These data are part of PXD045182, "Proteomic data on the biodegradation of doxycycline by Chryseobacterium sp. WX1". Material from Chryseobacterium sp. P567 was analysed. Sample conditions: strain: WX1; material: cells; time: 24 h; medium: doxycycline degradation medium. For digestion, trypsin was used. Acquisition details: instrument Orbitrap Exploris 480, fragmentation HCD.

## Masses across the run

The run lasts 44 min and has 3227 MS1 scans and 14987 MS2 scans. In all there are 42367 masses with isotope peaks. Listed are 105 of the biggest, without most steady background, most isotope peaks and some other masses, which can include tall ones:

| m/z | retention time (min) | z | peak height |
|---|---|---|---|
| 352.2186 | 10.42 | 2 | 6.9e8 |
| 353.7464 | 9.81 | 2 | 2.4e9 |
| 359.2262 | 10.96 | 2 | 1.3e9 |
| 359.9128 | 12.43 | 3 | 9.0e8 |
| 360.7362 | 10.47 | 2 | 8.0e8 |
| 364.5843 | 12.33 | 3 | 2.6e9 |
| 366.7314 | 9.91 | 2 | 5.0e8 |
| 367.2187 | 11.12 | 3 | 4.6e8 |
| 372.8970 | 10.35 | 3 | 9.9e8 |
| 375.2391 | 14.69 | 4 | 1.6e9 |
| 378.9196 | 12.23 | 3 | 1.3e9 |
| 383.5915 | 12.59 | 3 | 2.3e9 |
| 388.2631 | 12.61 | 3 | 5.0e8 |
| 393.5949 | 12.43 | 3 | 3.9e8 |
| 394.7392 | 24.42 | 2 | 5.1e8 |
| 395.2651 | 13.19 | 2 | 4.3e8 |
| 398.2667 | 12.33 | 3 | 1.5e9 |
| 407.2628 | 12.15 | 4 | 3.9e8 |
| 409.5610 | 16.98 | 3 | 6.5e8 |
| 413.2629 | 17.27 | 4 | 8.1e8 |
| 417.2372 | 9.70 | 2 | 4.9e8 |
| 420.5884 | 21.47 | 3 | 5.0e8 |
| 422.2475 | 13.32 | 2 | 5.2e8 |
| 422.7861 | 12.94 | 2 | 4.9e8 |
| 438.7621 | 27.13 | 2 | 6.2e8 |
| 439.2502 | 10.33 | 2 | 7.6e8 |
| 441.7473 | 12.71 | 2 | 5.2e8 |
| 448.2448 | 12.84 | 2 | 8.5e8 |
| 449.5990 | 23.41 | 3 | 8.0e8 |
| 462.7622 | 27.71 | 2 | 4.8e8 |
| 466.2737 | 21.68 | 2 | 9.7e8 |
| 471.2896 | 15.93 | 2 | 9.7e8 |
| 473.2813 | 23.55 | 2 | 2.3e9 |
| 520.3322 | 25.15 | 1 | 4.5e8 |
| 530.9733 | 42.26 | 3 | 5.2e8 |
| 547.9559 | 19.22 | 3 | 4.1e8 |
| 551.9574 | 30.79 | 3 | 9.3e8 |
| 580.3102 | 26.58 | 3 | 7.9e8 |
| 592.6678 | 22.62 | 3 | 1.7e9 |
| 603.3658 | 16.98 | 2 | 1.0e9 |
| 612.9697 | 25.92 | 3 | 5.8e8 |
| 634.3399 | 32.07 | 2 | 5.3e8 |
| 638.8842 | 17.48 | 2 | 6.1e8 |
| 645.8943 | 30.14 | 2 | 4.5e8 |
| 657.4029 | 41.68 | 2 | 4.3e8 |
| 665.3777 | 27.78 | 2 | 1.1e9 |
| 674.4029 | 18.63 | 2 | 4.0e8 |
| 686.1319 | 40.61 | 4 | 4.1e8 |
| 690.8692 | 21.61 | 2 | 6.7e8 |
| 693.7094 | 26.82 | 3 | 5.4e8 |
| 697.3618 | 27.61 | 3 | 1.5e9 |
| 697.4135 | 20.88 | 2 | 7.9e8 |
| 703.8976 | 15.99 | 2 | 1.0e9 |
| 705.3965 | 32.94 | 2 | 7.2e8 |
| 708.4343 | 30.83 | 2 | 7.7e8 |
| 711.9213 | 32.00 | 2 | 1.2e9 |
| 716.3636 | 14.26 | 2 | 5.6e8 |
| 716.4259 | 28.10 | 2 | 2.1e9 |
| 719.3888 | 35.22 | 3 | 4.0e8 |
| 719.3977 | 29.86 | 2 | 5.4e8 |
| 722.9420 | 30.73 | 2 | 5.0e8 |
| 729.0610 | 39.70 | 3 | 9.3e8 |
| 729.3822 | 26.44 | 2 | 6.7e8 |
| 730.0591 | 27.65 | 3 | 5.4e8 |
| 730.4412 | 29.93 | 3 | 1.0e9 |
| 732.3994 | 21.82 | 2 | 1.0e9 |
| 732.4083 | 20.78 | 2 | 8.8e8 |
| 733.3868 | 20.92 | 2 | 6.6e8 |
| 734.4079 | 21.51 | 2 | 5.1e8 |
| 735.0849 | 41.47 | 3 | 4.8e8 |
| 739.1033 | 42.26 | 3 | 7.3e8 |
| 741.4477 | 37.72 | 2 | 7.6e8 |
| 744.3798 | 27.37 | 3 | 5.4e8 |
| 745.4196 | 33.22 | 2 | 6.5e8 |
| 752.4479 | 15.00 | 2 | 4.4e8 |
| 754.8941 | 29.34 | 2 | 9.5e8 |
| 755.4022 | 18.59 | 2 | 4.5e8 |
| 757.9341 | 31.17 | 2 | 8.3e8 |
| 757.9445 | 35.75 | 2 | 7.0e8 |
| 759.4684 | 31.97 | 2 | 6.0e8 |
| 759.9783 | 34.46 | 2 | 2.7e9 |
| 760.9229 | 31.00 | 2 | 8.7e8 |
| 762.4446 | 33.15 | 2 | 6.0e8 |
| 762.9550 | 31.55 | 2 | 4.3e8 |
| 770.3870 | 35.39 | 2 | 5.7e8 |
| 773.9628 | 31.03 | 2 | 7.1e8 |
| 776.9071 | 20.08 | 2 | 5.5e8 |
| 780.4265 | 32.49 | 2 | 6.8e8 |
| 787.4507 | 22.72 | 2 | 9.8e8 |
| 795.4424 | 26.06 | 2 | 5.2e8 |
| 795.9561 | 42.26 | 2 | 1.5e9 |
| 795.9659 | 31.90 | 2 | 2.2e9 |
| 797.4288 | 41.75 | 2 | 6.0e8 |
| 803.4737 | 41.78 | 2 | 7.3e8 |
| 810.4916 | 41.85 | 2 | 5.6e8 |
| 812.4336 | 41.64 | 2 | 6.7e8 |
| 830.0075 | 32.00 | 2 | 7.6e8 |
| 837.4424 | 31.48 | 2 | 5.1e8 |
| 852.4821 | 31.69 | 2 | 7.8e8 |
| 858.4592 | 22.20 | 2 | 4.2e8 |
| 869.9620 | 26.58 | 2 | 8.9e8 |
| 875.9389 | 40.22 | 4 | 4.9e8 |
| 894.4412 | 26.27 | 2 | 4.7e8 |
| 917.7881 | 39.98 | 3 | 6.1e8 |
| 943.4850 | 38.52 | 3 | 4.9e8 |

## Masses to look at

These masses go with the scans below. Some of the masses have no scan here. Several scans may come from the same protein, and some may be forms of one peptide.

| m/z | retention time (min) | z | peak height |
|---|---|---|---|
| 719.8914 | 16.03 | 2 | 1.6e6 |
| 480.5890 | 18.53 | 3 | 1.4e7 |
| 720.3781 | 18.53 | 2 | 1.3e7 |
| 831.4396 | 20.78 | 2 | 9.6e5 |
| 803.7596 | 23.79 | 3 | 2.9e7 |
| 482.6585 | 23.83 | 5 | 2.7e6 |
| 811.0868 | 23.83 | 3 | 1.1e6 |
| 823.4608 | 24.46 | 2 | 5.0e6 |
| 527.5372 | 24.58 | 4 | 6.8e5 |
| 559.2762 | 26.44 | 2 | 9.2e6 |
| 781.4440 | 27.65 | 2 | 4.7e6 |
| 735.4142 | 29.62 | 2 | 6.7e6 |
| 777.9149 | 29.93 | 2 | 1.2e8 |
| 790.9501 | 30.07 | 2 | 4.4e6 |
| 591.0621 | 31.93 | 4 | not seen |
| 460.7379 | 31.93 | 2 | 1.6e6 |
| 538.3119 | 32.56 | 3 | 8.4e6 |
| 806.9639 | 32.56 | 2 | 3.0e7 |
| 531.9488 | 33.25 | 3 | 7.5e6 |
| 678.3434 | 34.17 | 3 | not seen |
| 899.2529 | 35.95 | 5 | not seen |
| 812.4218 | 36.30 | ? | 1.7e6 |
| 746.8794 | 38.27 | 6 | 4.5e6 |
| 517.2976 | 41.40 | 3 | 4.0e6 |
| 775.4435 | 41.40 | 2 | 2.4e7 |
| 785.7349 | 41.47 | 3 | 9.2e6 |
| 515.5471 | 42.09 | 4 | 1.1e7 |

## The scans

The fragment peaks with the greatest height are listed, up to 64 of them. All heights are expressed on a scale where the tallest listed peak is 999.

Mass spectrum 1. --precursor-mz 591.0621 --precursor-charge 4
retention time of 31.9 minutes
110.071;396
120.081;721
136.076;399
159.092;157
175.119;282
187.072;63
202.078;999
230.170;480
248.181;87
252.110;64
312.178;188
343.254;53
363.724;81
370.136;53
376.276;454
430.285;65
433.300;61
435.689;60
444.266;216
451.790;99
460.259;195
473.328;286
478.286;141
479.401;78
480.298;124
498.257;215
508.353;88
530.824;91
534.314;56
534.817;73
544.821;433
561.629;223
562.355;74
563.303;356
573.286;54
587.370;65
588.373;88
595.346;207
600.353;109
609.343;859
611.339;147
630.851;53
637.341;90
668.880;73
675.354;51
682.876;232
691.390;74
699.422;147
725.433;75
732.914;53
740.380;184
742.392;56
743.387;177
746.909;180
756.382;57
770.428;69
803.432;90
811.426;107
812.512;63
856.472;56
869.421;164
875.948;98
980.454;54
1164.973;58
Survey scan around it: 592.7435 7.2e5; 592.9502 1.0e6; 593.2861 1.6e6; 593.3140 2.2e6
Sequence: (+229.16)-SIDK(+229.16)GEEFQEELWHR
Certainty: 99%
Source protein: TIR domain-containing protein (SAMN05421785_101667, A0A1N7KQS3, Chryseobacterium gambrini)
Peaks accounted for:
y1 175.119
y2 312.178
y3 498.257
y4 611.339
y5 740.380
y6 869.421
b2 430.285
b4^2+ 451.790
b5^2+ 480.298
b6^2+ 544.821
b7^2+ 609.343
b8^2+ 682.876
b9^2+ 746.909
b10^2+ 811.426
b11^2+ 875.948
y7-NH3 980.454
internal GE 187.072
imm H 110.071
imm F 120.081
imm W 159.092
whole tag 230.170

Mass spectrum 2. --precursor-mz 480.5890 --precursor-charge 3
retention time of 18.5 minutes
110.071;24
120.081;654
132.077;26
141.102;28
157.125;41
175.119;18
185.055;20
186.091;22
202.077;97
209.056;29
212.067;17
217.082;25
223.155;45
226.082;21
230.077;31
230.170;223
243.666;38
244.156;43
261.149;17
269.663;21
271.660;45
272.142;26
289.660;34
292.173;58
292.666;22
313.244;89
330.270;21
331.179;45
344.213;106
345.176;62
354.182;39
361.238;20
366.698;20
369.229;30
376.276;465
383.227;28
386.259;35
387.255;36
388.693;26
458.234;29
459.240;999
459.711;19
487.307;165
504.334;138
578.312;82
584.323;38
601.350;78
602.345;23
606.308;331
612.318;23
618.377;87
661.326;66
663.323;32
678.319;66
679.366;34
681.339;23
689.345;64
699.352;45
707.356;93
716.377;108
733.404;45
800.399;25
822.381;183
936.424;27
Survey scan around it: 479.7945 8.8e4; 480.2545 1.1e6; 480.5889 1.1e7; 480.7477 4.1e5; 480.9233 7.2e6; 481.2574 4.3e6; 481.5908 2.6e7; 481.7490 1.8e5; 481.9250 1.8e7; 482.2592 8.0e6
Sequence: (+229.16)-NDFTDNQK(+229.16)
Certainty: 99%
Source protein: TIR domain-containing protein (SAMN05421785_101667, A0A1N7KQS3, Chryseobacterium gambrini)
Peaks accounted for:
y1 376.276
y2 504.334
y3 618.377
y4 733.404
b1 344.213
b2 459.240
b3 606.308
b4 707.356
b5 822.381
b6 936.424
y2-NH3 487.307
y2-NH3^2+ 244.156
y3-NH3 601.350
y4-NH3 716.377
b4-H2O 689.345
a3 578.312
internal TD 217.082
internal DN 230.077
imm F 120.081
whole tag 230.170

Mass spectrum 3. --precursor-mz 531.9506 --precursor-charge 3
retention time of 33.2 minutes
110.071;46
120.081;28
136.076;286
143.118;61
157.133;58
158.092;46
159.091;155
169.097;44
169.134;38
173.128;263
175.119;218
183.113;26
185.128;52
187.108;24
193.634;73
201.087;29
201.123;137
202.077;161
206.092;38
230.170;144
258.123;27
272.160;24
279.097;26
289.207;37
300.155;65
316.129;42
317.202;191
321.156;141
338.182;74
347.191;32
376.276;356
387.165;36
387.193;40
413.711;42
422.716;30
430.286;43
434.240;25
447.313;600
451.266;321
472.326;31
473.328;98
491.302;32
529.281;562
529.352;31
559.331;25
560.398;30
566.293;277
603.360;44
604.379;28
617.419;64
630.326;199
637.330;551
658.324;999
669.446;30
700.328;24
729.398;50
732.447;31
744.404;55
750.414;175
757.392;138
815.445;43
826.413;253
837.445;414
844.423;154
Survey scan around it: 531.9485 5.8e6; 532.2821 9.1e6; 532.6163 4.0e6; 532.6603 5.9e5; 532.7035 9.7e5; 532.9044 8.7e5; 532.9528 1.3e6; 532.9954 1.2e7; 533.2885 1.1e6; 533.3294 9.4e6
Sequence: (+229.16)-SPDEVSLADIYR
Certainty: 99%
Source protein: Rrf2 family transcriptional regulator (EG352_03650, A0A4U8VUV9, Chryseobacterium indologenes)
Peaks accounted for:
y1 175.119
y2 338.182
y3 451.266
y4 566.293
y5 637.330
y6 750.414
y7 837.445
b1 317.202
b3 529.281
b4 658.324
b5 757.392
b6 844.423
y1-NH3 158.092
y2-NH3 321.156
y3-NH3 434.240
b6-H2O 826.413
a1 289.207
a4 630.326
a5 729.398
internal LA-CO 157.133
internal VS-H2O 169.097
internal SL-CO 173.128
internal SL-H2O 183.113
internal LA 185.128
internal VS 187.108
internal SL 201.123
internal SLA 272.160
internal LAD 300.155
imm Y 136.076
whole tag 230.170

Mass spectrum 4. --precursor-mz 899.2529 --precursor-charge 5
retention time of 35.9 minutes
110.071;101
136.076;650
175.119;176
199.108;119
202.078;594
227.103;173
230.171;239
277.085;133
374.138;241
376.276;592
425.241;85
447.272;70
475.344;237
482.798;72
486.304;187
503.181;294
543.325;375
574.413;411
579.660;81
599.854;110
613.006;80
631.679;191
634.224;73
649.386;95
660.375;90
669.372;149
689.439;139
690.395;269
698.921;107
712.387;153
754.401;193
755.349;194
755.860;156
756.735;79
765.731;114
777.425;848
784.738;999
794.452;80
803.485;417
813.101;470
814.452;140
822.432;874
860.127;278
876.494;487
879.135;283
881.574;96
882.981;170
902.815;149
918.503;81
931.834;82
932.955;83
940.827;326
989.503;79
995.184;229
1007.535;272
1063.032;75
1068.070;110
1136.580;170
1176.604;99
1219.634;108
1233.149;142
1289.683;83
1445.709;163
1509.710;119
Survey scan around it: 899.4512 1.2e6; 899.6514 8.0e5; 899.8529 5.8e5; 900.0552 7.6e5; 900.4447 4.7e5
Sequence: (+229.16)-FTEK(+229.16)PHVVAC(+57.02)HAGLEC(+57.02)GIIGANYPEM(+15.99)EMVSFGPTIR
Certainty: 99%
Source protein: Cytosol non-specific dipeptidase (EU348_15410, A0A411DQ37, Chryseobacterium indologenes)
Peaks accounted for:
y1 175.119
y4 486.304
y5 543.325
y6 690.395
y7 777.425
y8 876.494
y9 1007.535
y10 1136.580
y13 1509.710
b4^2+ 482.798
b6^2+ 599.854
b7^2+ 649.386
b8^2+ 698.921
b10^2+ 814.452
b11^2+ 882.981
b12^2+ 918.503
b13^3+ 631.679
b14^3+ 669.372
b15^2+ 1068.070
b15^3+ 712.387
b16^3+ 765.731
b17^2+ 1176.604
b17^3+ 784.738
b18^2+ 1233.149
b18^3+ 822.432
b19^2+ 1289.683
b19^3+ 860.127
b20^3+ 879.135
b21^3+ 902.815
b22^3+ 940.827
b23^3+ 995.184
y13-CH4SO 1445.709
internal PT 199.108
internal PE 227.103
internal EM(+15.99) 277.085
internal PEM(+15.99) 374.138
internal PEM(+15.99)E 503.181
internal PEM(+15.99)EM 634.224
imm H 110.071
imm Y 136.076
whole tag 230.171

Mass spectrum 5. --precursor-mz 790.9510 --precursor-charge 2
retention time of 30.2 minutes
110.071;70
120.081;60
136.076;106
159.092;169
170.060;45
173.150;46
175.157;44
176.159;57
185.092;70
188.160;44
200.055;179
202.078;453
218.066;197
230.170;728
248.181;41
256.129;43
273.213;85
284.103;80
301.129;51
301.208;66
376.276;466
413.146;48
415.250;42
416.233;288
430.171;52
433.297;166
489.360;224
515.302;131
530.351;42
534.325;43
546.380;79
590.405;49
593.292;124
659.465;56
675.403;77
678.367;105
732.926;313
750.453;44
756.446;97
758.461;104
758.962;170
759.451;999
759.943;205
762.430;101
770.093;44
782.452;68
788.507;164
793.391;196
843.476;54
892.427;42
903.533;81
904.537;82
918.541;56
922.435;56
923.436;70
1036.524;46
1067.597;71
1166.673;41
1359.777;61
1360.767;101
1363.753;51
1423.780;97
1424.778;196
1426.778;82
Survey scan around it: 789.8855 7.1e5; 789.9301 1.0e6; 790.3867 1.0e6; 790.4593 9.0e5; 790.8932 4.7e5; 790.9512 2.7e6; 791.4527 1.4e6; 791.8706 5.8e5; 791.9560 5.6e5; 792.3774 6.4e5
Sequence: (+229.16)-ADVYN(+0.98)EIIGK(+229.16)
Certainty: 99%
Source protein: Outer membrane protein assembly factor BamA (bamA, A0A411DNP8, Chryseobacterium indologenes)
Peaks accounted for:
y1 376.276
y2 433.297
y3 546.380
y4 659.465
y5 788.507
y6 903.533
b1 301.208
b2 416.233
b3 515.302
b4 678.367
b5 793.391
b6 922.435
a1 273.213
imm Y 136.076
whole tag 230.170
y6 iso1 904.537

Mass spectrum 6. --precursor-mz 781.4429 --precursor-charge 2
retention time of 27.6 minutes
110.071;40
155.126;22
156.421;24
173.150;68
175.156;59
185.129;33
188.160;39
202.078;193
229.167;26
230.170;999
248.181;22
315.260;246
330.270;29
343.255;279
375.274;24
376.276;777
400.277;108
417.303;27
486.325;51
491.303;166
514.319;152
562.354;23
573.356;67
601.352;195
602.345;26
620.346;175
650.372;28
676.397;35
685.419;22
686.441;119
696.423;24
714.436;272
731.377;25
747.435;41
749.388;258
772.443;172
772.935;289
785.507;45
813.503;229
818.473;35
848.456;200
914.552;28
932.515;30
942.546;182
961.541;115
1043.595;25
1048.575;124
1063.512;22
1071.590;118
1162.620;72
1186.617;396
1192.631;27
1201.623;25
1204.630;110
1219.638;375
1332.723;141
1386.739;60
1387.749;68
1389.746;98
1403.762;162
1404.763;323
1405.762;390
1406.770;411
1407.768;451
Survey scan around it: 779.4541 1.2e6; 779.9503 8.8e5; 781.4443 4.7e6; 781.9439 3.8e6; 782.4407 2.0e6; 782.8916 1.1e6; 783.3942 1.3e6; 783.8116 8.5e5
Sequence: (+229.16)-IGNSLVEEDK(+229.16)
Certainty: 99%
Source protein: Phosphoglycerate kinase (pgk, A0A411DS32, Chryseobacterium indologenes)
Peaks accounted for:
y1 376.276
y2 491.303
y3 620.346
y4 749.388
y5 848.456
y6 961.541
y7 1048.575
y8 1162.620
y9 1219.638
b1 343.255
b2 400.277
b3 514.319
b4 601.352
b5 714.436
b6 813.503
b7 942.546
b8 1071.590
b9 1186.617
y4-H2O 731.377
y9-H2O 1201.623
b5-H2O 696.423
a1 315.260
a3 486.325
a4 573.356
a5 686.441
a6 785.507
a7 914.552
a8 1043.595
prec-H2O^2+ 772.443
prec-NH3^2+ 772.935
whole tag 230.170

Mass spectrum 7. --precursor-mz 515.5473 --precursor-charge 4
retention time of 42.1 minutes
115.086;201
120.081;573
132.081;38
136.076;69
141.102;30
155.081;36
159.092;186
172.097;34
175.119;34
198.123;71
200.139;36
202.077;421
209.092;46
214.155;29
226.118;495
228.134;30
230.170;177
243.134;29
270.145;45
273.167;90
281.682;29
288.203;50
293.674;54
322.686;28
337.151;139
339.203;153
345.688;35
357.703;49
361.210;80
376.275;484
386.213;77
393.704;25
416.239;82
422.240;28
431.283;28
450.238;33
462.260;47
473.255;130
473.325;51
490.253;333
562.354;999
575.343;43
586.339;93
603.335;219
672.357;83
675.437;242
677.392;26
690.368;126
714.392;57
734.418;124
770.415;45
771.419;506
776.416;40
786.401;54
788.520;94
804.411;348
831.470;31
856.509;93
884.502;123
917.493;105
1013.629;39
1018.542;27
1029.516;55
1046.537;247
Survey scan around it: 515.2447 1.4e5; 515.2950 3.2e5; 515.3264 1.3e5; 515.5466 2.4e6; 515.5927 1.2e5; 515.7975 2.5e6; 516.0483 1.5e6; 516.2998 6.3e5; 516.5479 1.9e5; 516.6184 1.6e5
Sequence: (+229.16)-MELSNIEPQIIWK(+229.16)
Certainty: 99%
Source protein: Cytosol non-specific dipeptidase (EU348_15410, A0A411DQ37, Chryseobacterium indologenes)
Peaks accounted for:
y1 376.275
y2 562.354
y2^2+ 281.682
y3 675.437
y4 788.520
y6 1013.629
b1 361.210
b2 490.253
b3 603.335
b4 690.368
b5 804.411
b6 917.493
b7 1046.537
y2-NH3^2+ 273.167
b4-H2O 672.357
b5-H2O 786.401
b7-NH3 1029.516
a2 462.260
a3 575.343
a5 776.416
a7 1018.542
internal PQ-CO 198.123
internal NI-CO 200.139
internal PQ 226.118
internal NI 228.134
internal EL 243.134
internal PQI 339.203
imm W 159.092
whole tag 230.170

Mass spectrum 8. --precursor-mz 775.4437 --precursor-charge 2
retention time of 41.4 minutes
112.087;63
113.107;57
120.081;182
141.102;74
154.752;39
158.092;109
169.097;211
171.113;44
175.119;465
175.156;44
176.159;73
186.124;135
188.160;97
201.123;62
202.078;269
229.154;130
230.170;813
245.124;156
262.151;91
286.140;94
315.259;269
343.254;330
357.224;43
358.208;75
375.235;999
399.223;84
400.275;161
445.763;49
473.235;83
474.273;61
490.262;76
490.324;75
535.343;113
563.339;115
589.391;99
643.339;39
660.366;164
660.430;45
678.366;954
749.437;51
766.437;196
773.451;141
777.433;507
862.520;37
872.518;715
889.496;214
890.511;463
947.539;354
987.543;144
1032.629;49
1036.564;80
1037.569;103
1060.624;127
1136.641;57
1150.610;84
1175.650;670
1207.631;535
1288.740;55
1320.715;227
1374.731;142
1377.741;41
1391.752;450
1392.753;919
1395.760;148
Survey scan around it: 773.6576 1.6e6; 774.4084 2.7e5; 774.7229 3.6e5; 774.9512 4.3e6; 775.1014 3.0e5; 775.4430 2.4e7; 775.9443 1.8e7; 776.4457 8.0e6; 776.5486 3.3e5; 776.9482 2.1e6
Sequence: (+229.16)-LGYDVLGLDLSR
Certainty: 99%
Source protein: Class I SAM-dependent methyltransferase (EG352_21875, A0AAD0Z082, Chryseobacterium indologenes)
Peaks accounted for:
y1 175.119
y2 262.151
y3 375.235
y4 490.262
y6 660.366
y7 773.451
y8 872.518
y9 987.543
y10 1150.610
y11 1207.631
b1 343.254
b2 400.275
b3 563.339
b4 678.366
b5 777.433
b6 890.511
b7 947.539
b8 1060.624
b9 1175.650
b10 1288.740
y1-NH3 158.092
y2-NH3 245.124
y3-H2O 357.224
y3-NH3 358.208
y4-NH3 473.235
y6-NH3 643.339
a1 315.259
a3 535.343
a5 749.437
a6 862.520
a8 1032.629
prec-H2O^2+ 766.437
internal LG 171.113
internal LS 201.123
internal GLD 286.140
internal LGLD 399.223
imm R-NH3 112.087
whole tag 230.170

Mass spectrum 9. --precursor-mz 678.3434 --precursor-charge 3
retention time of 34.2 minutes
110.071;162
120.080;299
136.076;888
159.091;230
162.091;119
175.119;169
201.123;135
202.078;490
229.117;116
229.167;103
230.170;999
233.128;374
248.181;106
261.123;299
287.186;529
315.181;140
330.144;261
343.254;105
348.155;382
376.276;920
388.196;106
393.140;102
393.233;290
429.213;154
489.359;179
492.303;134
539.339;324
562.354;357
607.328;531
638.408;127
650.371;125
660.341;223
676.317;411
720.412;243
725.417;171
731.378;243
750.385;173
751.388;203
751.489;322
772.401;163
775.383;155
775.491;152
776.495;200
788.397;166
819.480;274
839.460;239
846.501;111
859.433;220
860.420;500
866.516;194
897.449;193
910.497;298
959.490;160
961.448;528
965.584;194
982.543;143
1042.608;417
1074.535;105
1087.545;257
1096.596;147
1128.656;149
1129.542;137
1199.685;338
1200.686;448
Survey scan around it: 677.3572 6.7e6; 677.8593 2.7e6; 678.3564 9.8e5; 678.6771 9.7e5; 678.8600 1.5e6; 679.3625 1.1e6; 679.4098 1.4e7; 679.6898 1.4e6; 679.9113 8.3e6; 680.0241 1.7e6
Sequence: (+229.16)-M(+15.99)SPDVADLVEASNNVAR
Certainty: 90%
Source protein: Cytosol non-specific dipeptidase (EU348_15410, A0A411DQ37, Chryseobacterium indologenes)
Peaks accounted for:
y1 175.119
y6 660.341
y7 731.378
y8 860.420
y9 959.490
b4 676.317
b5 775.383
b7 961.448
b8 1074.535
b7-CH4SO 897.449
whole tag 230.170

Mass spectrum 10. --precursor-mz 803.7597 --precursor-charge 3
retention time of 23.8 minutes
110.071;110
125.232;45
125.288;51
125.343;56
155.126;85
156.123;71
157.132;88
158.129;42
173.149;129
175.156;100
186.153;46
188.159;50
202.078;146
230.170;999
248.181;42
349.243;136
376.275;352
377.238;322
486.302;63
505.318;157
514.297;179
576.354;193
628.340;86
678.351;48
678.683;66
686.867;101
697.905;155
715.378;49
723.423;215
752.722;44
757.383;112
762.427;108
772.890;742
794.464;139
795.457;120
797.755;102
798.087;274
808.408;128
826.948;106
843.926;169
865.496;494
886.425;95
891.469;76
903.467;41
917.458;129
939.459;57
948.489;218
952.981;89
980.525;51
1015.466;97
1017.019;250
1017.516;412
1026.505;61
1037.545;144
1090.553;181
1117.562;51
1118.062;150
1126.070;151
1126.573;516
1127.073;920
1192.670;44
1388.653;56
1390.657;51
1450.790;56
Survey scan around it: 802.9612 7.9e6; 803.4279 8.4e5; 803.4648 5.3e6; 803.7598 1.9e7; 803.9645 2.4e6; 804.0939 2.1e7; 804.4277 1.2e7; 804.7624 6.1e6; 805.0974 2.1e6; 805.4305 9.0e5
Sequence: (+229.16)-FHNEEEK(+229.16)GDAAFAEK(+229.16)
Certainty: 99%
Source protein: Phosphoglycerate kinase (pgk, A0A411DS32, Chryseobacterium indologenes)
Peaks accounted for:
y1 376.275
y2 505.318
y3 576.354
y4 723.423
y5 794.464
y6 865.496
y7 980.525
y8 1037.545
y9^2+ 697.905
y10^2+ 762.427
y11^2+ 826.948
y12^2+ 891.469
y13^2+ 948.489
y14^2+ 1017.019
b1 377.238
b2 514.297
b3 628.340
b4 757.383
b5 886.425
b6 1015.466
b7^2+ 686.867
b8^2+ 715.378
b9^2+ 772.890
b10^2+ 808.408
b11^2+ 843.926
b12^2+ 917.458
b13^2+ 952.981
b7-NH3^2+ 678.351
a1 349.243
a2 486.302
prec-H2O^3+ 797.755
prec-NH3^3+ 798.087
imm H 110.071
whole tag 230.170
y14^2+ iso1 1017.516

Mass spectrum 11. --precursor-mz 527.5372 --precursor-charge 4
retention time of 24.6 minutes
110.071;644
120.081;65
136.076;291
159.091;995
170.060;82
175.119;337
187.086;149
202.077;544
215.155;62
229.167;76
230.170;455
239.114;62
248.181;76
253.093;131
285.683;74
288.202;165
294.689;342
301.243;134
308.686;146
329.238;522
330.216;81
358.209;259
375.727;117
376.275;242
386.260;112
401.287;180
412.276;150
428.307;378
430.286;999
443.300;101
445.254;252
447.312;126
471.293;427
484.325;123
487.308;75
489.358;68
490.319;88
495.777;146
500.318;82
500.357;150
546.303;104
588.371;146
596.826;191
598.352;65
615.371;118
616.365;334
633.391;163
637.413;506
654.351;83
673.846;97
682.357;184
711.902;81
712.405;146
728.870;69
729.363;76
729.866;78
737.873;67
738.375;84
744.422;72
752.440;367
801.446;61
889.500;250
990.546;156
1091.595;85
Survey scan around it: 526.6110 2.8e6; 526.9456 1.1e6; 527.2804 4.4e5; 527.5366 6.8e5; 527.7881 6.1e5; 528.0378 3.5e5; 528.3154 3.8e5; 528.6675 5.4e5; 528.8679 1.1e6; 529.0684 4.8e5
Sequence: (+229.16)-VTWQGNTTTHDHVILR
Certainty: 99%
Source protein: Outer membrane protein assembly factor BamA (bamA, A0A411DNP8, Chryseobacterium indologenes)
Peaks accounted for:
y1 175.119
y2 288.202
y3 401.287
y4 500.357
y5 637.413
y6 752.440
y7 889.500
y7^2+ 445.254
y8 990.546
y8^2+ 495.777
y9 1091.595
y9^2+ 546.303
y10^2+ 596.826
y12^2+ 682.357
b1 329.238
b2 430.286
b3 616.365
b4 744.422
b5 801.446
y12-NH3^2+ 673.846
y13-NH3^2+ 737.873
b2-H2O 412.276
b3-H2O 598.352
a1 301.243
a3 588.371
internal TH 239.114
internal HD 253.093
imm H 110.071
imm W 159.091
whole tag 230.170
y13-NH3^2+ iso1 738.375

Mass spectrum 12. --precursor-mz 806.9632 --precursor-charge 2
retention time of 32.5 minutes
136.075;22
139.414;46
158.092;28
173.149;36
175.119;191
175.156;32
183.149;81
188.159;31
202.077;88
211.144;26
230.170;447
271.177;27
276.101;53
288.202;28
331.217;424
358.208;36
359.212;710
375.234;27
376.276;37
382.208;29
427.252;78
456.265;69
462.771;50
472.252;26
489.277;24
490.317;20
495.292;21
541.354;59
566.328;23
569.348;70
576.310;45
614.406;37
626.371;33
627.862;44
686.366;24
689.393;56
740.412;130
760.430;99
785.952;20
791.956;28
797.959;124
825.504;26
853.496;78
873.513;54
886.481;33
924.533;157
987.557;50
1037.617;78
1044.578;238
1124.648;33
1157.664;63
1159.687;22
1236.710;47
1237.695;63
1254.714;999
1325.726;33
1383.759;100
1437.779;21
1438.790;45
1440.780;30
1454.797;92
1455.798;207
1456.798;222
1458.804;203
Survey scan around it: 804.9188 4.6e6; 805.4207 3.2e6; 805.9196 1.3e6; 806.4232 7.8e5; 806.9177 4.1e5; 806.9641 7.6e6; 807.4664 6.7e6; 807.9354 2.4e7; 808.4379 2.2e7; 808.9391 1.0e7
Sequence: (+229.16)-EPIGNLALSNSIR
Certainty: 99%
Source protein: SDR family oxidoreductase (EU348_11450, A0A411DN09, Chryseobacterium indologenes)
Peaks accounted for:
y1 175.119
y2 288.202
y3 375.234
y4 489.277
y5 576.310
y6 689.393
y7 760.430
y8 873.513
y9 987.557
y10 1044.578
y11 1157.664
y12 1254.714
y12^2+ 627.862
b1 359.212
b2 456.265
b3 569.348
b4 626.371
b5 740.412
b6 853.496
b7 924.533
b8 1037.617
b9 1124.648
b11 1325.726
y1-NH3 158.092
y2-NH3 271.177
y3-NH3 358.208
y4-NH3 472.252
y12-H2O 1236.710
y12-NH3 1237.695
a1 331.217
a3 541.354
a6 825.504
prec-H2O^2+ 797.959
internal PI-CO 183.149
internal PI 211.144
internal PIGN 382.208
internal PIGNL 495.292
internal PIGNLA 566.328
whole tag 230.170

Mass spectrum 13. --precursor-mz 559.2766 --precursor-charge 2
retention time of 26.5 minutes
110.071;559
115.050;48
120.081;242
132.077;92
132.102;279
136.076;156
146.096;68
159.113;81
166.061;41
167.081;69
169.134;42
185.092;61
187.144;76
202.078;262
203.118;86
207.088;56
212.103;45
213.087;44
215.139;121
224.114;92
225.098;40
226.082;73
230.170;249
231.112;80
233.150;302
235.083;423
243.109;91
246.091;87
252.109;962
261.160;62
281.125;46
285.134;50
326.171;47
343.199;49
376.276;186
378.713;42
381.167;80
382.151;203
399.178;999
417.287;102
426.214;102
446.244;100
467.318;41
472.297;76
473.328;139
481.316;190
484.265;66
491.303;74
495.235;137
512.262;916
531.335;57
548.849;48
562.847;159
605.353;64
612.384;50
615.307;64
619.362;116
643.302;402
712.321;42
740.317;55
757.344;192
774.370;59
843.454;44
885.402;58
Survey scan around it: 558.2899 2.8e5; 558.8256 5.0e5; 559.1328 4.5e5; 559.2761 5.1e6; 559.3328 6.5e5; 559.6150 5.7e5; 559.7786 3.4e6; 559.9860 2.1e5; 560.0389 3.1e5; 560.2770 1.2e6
Sequence: NHFLMNQTL
Certainty: 99%
Source protein: Outer membrane protein assembly factor BamA (bamA, A0A411DNP8, Chryseobacterium indologenes)
Peaks accounted for:
y1 132.102
y2 233.150
b2 252.109
b3 399.178
b4 512.262
b5 643.302
b6 757.344
b7 885.402
y2-H2O 215.139
y3-H2O 343.199
b2-NH3 235.083
b3-H2O 381.167
b3-NH3 382.151
b4-NH3 495.235
b6-NH3 740.317
a2 224.114
a4 484.265
a5 615.307
internal NQ 243.109
internal MN 246.091
internal FL 261.160
internal HF 285.134
imm H 110.071
imm F 120.081

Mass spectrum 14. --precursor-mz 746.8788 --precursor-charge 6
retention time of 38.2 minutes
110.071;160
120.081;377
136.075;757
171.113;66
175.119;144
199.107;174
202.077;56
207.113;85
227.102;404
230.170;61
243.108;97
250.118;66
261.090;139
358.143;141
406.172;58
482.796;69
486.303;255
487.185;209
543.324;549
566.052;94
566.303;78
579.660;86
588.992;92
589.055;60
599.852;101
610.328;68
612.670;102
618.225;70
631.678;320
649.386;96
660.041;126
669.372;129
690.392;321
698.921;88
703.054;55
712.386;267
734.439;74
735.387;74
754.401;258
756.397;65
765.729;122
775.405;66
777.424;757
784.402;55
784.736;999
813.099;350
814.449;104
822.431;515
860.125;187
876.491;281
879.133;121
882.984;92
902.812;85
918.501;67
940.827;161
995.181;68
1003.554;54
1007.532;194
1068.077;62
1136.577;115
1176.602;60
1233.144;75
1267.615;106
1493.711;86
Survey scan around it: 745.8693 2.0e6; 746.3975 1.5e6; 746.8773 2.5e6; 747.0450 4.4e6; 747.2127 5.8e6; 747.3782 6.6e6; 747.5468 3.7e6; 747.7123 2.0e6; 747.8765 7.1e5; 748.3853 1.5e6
Relative to scan 4, the neutral mass is about 16.00 Da lighter. Recurring here: that scan's y1, y4, y5, y6, y7, y8, y9 and y10. Shifted by that mass: scan 4's y13 to 1493.711.
Sequence: (+229.16)-FTEK(+229.16)PHVVAC(+57.02)HAGLEC(+57.02)GIIGANYPEMEMVSFGPTIR
Certainty: 99%
Source protein: Cytosol non-specific dipeptidase (EU348_15410, A0A411DQ37, Chryseobacterium indologenes)
Peaks accounted for:
y1 175.119
y4 486.303
y5 543.324
y6 690.392
y7 777.424
y8 876.491
y9 1007.532
y10 1136.577
y11 1267.615
y13 1493.711
b4^2+ 482.796
b6^2+ 599.852
b7^2+ 649.386
b8^2+ 698.921
b9^2+ 734.439
b10^2+ 814.449
b11^2+ 882.984
b11^3+ 588.992
b12^2+ 918.501
b12^3+ 612.670
b13^3+ 631.678
b14^2+ 1003.554
b14^3+ 669.372
b15^2+ 1068.077
b15^3+ 712.386
b16^3+ 765.729
b17^2+ 1176.602
b17^3+ 784.736
b18^2+ 1233.144
b18^3+ 822.431
b19^3+ 860.125
b20^3+ 879.133
b21^3+ 902.812
b22^3+ 940.827
b23^3+ 995.181
internal VA 171.113
internal PT 199.107
internal PE 227.102
internal GAN 243.108
internal EM 261.090
internal PEM 358.143
internal GANY 406.172
internal PEME 487.185
internal PEMEM 618.225
imm H 110.071
imm F 120.081
imm Y 136.075
whole tag 230.170

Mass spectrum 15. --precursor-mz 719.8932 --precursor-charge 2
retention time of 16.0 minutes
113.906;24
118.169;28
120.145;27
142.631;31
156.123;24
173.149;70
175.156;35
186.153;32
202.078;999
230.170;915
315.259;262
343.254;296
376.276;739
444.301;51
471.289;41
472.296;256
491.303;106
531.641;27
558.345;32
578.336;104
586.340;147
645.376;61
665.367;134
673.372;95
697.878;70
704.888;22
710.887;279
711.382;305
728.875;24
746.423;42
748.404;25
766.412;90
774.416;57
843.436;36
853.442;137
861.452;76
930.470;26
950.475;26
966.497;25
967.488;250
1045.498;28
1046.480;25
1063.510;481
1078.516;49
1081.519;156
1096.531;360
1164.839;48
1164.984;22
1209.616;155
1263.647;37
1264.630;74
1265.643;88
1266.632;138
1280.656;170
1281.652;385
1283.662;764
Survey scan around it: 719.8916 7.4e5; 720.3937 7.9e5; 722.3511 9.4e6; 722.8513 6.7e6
Sequence: (+229.16)-IENSTSSDK(+229.16)
Certainty: 99%
Source protein: Cytosol non-specific dipeptidase (EU348_15410, A0A411DQ37, Chryseobacterium indologenes)
Peaks accounted for:
y1 376.276
y2 491.303
y3 578.336
y4 665.367
y5 766.412
y6 853.442
y7 967.488
y8 1096.531
b1 343.254
b2 472.296
b3 586.340
b4 673.372
b5 774.416
b6 861.452
b8 1063.510
y5-H2O 748.404
y8-H2O 1078.516
b6-H2O 843.436
b7-H2O 930.470
b8-H2O 1045.498
b8-NH3 1046.480
a1 315.259
a2 444.301
a3 558.345
a4 645.376
a5 746.423
prec-H2O^2+ 710.887
prec-NH3^2+ 711.382
whole tag 230.170

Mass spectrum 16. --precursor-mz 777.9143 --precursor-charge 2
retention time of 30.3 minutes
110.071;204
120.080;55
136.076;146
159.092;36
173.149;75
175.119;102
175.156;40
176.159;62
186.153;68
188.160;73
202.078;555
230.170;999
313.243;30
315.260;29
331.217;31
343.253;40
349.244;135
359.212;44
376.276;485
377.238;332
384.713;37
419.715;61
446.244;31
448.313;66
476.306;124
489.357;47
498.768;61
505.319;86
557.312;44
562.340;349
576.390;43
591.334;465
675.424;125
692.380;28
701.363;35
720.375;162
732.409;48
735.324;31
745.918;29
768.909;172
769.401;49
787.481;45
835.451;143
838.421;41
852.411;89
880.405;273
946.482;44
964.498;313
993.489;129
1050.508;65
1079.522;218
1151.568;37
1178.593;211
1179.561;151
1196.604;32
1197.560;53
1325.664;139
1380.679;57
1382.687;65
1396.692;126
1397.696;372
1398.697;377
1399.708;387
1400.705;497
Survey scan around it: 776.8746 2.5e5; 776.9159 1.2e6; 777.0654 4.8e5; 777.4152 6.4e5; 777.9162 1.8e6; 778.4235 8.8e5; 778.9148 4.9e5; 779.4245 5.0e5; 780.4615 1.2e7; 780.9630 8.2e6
Sequence: (+229.16)-FVDEC(+57.02)IGEK(+229.16)
Certainty: 99%
Source protein: Phosphoglycerate kinase (pgk, A0A411DS32, Chryseobacterium indologenes)
Peaks accounted for:
y1 376.276
y2 505.319
y3 562.340
y4 675.424
y5 835.451
y6 964.498
y7 1079.522
y8 1178.593
b1 377.238
b2 476.306
b3 591.334
b4 720.375
b5 880.405
b6 993.489
b7 1050.508
b8 1179.561
y6-H2O 946.482
a1 349.244
a2 448.313
a4 692.380
a5 852.411
a8 1151.568
prec-H2O^2+ 768.909
prec-NH3^2+ 769.401
imm F 120.080
whole tag 230.170

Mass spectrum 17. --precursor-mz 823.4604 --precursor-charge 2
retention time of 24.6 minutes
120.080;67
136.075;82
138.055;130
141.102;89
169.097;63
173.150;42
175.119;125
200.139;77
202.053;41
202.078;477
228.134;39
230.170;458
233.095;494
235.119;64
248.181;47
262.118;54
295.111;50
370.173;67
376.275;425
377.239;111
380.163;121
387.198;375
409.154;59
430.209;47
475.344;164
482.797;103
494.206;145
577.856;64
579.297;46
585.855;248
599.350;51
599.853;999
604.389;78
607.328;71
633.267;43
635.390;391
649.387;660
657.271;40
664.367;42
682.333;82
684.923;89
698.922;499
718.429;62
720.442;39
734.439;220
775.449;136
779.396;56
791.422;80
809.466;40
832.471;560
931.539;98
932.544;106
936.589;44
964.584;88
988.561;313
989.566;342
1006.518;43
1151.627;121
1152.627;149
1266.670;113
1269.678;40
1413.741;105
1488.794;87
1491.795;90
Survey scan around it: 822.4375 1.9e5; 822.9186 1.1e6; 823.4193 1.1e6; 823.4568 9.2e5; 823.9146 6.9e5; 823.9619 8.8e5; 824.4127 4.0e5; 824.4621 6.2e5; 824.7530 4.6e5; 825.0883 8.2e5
Compared with scan 14, this peptide measures about 2830.32 Da lighter. The peaks in common include scan 14's b6^2+, b7^2+, b8^2+ and b9^2+.
Sequence: (+229.16)-FTEK(+229.16)PHVVAC(+57.02)
Certainty: 99%
Source protein: Cytosol non-specific dipeptidase (EU348_15410, A0A411DQ37, Chryseobacterium indologenes)
Peaks accounted for:
y6 682.333
y9 1269.678
b1 377.239
b3 607.328
b4 964.584
b6^2+ 599.853
b7^2+ 649.387
b8^2+ 698.922
b9^2+ 734.439
y4-H2O 430.209
a4 936.589
imm F 120.080
whole tag 230.170

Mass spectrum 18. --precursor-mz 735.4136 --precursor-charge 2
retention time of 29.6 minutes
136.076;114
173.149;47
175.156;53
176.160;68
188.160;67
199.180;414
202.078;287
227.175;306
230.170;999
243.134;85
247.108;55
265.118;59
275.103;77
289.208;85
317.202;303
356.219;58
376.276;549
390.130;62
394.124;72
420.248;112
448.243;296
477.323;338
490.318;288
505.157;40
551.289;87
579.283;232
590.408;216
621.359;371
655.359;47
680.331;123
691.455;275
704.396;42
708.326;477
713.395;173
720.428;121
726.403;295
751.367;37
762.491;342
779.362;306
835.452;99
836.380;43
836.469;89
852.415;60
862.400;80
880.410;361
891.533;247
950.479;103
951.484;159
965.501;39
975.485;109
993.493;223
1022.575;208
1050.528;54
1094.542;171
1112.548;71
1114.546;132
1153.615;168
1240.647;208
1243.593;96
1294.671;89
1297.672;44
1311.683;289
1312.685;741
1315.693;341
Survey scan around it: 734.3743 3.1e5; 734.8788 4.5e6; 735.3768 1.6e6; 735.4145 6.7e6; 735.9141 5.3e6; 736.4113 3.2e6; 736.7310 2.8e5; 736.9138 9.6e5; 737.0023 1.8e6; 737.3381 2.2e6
Sequence: (+229.16)-SMMEATLTK(+229.16)
Certainty: 90%
Source protein: Rrf2 family transcriptional regulator (EG352_03650, A0A4U8VUV9, Chryseobacterium indologenes)
Peaks accounted for:
y1 376.276
y2 477.323
y3 590.408
y4 691.455
y5 762.491
y6 891.533
y7 1022.575
y8 1153.615
b1 317.202
b2 448.243
b3 579.283
b4 708.326
b5 779.362
b6 880.410
b7 993.493
b8 1094.542
b6-H2O 862.400
b7-H2O 975.485
a1 289.208
a2 420.248
a3 551.289
a4 680.331
a5 751.367
a6 852.415
a7 965.501
prec-H2O^2+ 726.403
whole tag 230.170

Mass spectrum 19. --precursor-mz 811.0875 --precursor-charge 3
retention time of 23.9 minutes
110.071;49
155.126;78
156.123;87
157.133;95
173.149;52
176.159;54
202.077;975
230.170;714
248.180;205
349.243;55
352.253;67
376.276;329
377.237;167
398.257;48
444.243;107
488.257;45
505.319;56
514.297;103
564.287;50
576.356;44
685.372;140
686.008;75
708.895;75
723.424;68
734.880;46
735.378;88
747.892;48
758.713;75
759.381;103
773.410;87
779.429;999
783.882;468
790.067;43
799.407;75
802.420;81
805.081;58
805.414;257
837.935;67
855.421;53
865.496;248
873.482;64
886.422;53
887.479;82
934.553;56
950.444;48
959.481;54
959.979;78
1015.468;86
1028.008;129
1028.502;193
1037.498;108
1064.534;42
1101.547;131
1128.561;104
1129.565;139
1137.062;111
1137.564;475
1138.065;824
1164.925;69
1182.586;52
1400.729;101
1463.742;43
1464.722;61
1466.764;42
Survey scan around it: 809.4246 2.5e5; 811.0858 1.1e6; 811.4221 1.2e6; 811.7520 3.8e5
Compared with scan 10, the neutral mass is about 21.98 Da heavier. Shared peaks include scan 10's b2, b5, b6, y1, y2, y3, y4 and y6. Shifted by that mass, divided by the ion's charge: that scan's b9^2+ to 783.882, y9^2+ to 708.895, y10^2+ to 773.410, y11^2+ to 837.935, y13^2+ to 959.481.
Sequence: (+229.16)-FHNEEEK(+229.16)GDAAFAEK(+229.16) plus a sodium ion in place of a proton (+21.982 Da), site not determined
Certainty: 90%
Source protein: Phosphoglycerate kinase (pgk, A0A411DS32, Chryseobacterium indologenes)
Peaks accounted for:
y1 376.276
y2 505.319
y3 576.356
y4 723.424
y6 865.496
y9^2+ 708.895
y10^2+ 773.410
y11^2+ 837.935
y13^2+ 959.481
y14^2+ 1028.008
b1 377.237
b2 514.297
b5 886.422
b6 1015.468
b9^2+ 783.882
b14^2+ 1028.502
a1 349.243
prec-H2O^3+ 805.081
prec-NH3^3+ 805.414
imm H 110.071
whole tag 230.170
y13^2+ iso1 959.979

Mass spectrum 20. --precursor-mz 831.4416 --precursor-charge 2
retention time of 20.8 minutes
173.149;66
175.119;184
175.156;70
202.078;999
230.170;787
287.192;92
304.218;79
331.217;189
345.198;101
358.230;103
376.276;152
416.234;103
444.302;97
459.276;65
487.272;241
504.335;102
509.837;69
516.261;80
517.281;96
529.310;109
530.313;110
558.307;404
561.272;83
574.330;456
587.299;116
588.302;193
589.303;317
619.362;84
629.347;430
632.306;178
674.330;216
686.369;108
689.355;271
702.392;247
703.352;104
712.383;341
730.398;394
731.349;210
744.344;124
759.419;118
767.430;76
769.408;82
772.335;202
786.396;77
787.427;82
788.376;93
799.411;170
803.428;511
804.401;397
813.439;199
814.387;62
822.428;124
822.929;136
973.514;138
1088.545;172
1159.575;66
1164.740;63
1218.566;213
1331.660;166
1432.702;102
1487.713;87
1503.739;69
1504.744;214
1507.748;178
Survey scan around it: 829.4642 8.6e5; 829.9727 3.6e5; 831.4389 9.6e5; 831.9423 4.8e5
Sequence: (+229.16)-TLGGSNVDDAQSIR
Certainty: 90%
Source protein: T9SS type A sorting domain-containing protein (EU348_01835, A0A411DHX3, Chryseobacterium indologenes)
Peaks accounted for:
y1 175.119
y5 574.330
y6 689.355
y12 1218.566
y13 1331.660
b1 331.217
b2 444.302
b6 759.419
b8 973.514
b9 1088.545
b10 1159.575
prec-H2O^2+ 822.428
prec-NH3^2+ 822.929
whole tag 230.170

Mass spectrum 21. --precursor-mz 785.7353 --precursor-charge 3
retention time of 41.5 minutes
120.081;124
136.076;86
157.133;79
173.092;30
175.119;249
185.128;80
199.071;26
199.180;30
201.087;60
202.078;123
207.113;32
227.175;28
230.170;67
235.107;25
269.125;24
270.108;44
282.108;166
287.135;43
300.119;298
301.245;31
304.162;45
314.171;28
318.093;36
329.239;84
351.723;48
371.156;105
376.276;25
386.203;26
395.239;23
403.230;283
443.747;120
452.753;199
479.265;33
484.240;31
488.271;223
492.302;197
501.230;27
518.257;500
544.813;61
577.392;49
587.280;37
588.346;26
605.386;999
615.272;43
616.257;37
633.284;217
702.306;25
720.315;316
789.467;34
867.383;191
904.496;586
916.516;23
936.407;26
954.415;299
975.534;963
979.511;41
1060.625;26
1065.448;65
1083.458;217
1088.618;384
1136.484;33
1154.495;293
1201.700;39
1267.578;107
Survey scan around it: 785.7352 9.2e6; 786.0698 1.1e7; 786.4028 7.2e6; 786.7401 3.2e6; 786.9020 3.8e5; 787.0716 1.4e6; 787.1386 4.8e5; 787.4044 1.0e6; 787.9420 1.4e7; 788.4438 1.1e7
Sequence: (+229.16)-VYLPSDAIIAESFSN(+0.98)DVER
Certainty: 99%
Source protein: Phosphoglycerate kinase (pgk, A0A411DS32, Chryseobacterium indologenes)
Peaks accounted for:
y1 175.119
y2 304.162
y3 403.230
y4 518.257
y5 633.284
y6 720.315
y7 867.383
y8 954.415
y9 1083.458
y10 1154.495
y11 1267.578
b1 329.239
b2 492.302
b3 605.386
b5 789.467
b6 904.496
b7 975.534
b8 1088.618
b9 1201.700
y2-NH3 287.135
y3-NH3 386.203
y4-NH3 501.230
y5-H2O 615.272
y5-NH3 616.257
y6-H2O 702.306
y8-H2O 936.407
y9-H2O 1065.448
y10-H2O 1136.484
a1 301.245
a3 577.392
a8 1060.625
internal AI-CO 157.133
internal AE-CO 173.092
internal AI 185.128
internal II-CO 199.180
internal AE 201.087
internal SF-CO 207.113
internal II 227.175
internal SF 235.107
internal PSD-H2O 282.108
internal PSD 300.119
internal IAE 314.171
internal SN(+0.98)D 318.093
internal PSDA 371.156
internal PSDAI 484.240
imm F 120.081
imm Y 136.076
whole tag 230.170

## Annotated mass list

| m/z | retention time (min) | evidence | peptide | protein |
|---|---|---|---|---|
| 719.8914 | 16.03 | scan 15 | (+229.16)-IENSTSSDK(+229.16) | Cytosol non-specific dipeptidase (A0A411DQ37) |
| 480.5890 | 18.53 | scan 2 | (+229.16)-NDFTDNQK(+229.16) | TIR domain-containing protein (A0A1N7KQS3) |
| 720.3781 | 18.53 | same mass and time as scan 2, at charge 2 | (+229.16)-NDFTDNQK(+229.16) | TIR domain-containing protein (A0A1N7KQS3) |
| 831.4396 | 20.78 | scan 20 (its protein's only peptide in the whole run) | (+229.16)-TLGGSNVDDAQSIR | T9SS type A sorting domain-containing protein (A0A411DHX3) (rests on one peptide) |
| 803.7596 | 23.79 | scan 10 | (+229.16)-FHNEEEK(+229.16)GDAAFAEK(+229.16) | pgk |
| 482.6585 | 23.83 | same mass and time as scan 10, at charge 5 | (+229.16)-FHNEEEK(+229.16)GDAAFAEK(+229.16) | pgk |
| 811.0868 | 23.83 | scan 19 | (+229.16)-FHNEEEK(+229.16)GDAAFAEK(+229.16) plus a sodium ion in place of a proton (+21.982 Da), site not determined | pgk |
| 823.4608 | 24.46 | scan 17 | (+229.16)-FTEK(+229.16)PHVVAC(+57.02) | Cytosol non-specific dipeptidase (A0A411DQ37) |
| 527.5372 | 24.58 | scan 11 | (+229.16)-VTWQGNTTTHDHVILR | bamA |
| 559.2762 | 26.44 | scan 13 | NHFLMNQTL | bamA |
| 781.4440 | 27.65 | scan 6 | (+229.16)-IGNSLVEEDK(+229.16) | pgk |
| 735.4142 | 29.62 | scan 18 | (+229.16)-SMMEATLTK(+229.16) | Rrf2 family transcriptional regulator (A0A4U8VUV9) |
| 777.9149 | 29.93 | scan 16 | (+229.16)-FVDEC(+57.02)IGEK(+229.16) | pgk |
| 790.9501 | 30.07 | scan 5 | (+229.16)-ADVYN(+0.98)EIIGK(+229.16) | bamA |
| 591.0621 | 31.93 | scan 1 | (+229.16)-SIDK(+229.16)GEEFQEELWHR | TIR domain-containing protein (A0A1N7KQS3) |
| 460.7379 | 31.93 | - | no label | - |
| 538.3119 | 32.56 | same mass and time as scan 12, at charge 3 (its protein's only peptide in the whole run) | (+229.16)-EPIGNLALSNSIR | SDR family oxidoreductase (A0A411DN09) (rests on one peptide) |
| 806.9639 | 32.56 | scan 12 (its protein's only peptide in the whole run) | (+229.16)-EPIGNLALSNSIR | SDR family oxidoreductase (A0A411DN09) (rests on one peptide) |
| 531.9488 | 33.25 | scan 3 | (+229.16)-SPDEVSLADIYR | Rrf2 family transcriptional regulator (A0A4U8VUV9) |
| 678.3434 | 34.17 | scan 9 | (+229.16)-M(+15.99)SPDVADLVEASNNVAR | Cytosol non-specific dipeptidase (A0A411DQ37) |
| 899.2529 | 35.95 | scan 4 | (+229.16)-FTEK(+229.16)PHVVAC(+57.02)HAGLEC(+57.02)GIIGANYPEM(+15.99)EMVSFGPTIR | Cytosol non-specific dipeptidase (A0A411DQ37) |
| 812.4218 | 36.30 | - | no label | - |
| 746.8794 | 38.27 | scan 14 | (+229.16)-FTEK(+229.16)PHVVAC(+57.02)HAGLEC(+57.02)GIIGANYPEMEMVSFGPTIR | Cytosol non-specific dipeptidase (A0A411DQ37) |
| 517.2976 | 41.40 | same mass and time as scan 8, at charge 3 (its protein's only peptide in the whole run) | (+229.16)-LGYDVLGLDLSR | Class I SAM-dependent methyltransferase (A0AAD0Z082) (rests on one peptide) |
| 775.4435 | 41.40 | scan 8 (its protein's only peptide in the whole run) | (+229.16)-LGYDVLGLDLSR | Class I SAM-dependent methyltransferase (A0AAD0Z082) (rests on one peptide) |
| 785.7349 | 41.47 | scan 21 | (+229.16)-VYLPSDAIIAESFSN(+0.98)DVER | pgk |
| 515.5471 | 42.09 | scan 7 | (+229.16)-MELSNIEPQIIWK(+229.16) | Cytosol non-specific dipeptidase (A0A411DQ37) |

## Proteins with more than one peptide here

- Scans 1 and 2: 2 peptides of TIR domain-containing protein (SAMN05421785_101667, A0A1N7KQS3, Chryseobacterium gambrini). These scans cover residues 64-71 and 165-179 of its 386 residues.
- Scans 3 and 18: 2 peptides of Rrf2 family transcriptional regulator (EG352_03650, A0A4U8VUV9, Chryseobacterium indologenes). These scans cover residues 69-80 and 125-133 of its 138 residues.
- Scans 4, 7, 9, 14, 15 and 17: 5 peptides of Cytosol non-specific dipeptidase (EU348_15410, A0A411DQ37, Chryseobacterium indologenes). These scans cover residues 1-13, 297-305, 329-345 and 414-449 of its 480 residues.
- Scans 5, 11 and 13: 3 peptides of Outer membrane protein assembly factor BamA (bamA, A0A411DNP8, Chryseobacterium indologenes). These scans cover residues 388-403, 674-683 and 836-844 of its 844 residues.
- Scans 6, 10, 16, 19 and 21: 4 peptides of Phosphoglycerate kinase (pgk, A0A411DS32, Chryseobacterium indologenes). These scans cover residues 89-97, 118-132, 234-243 and 261-279 of its 396 residues.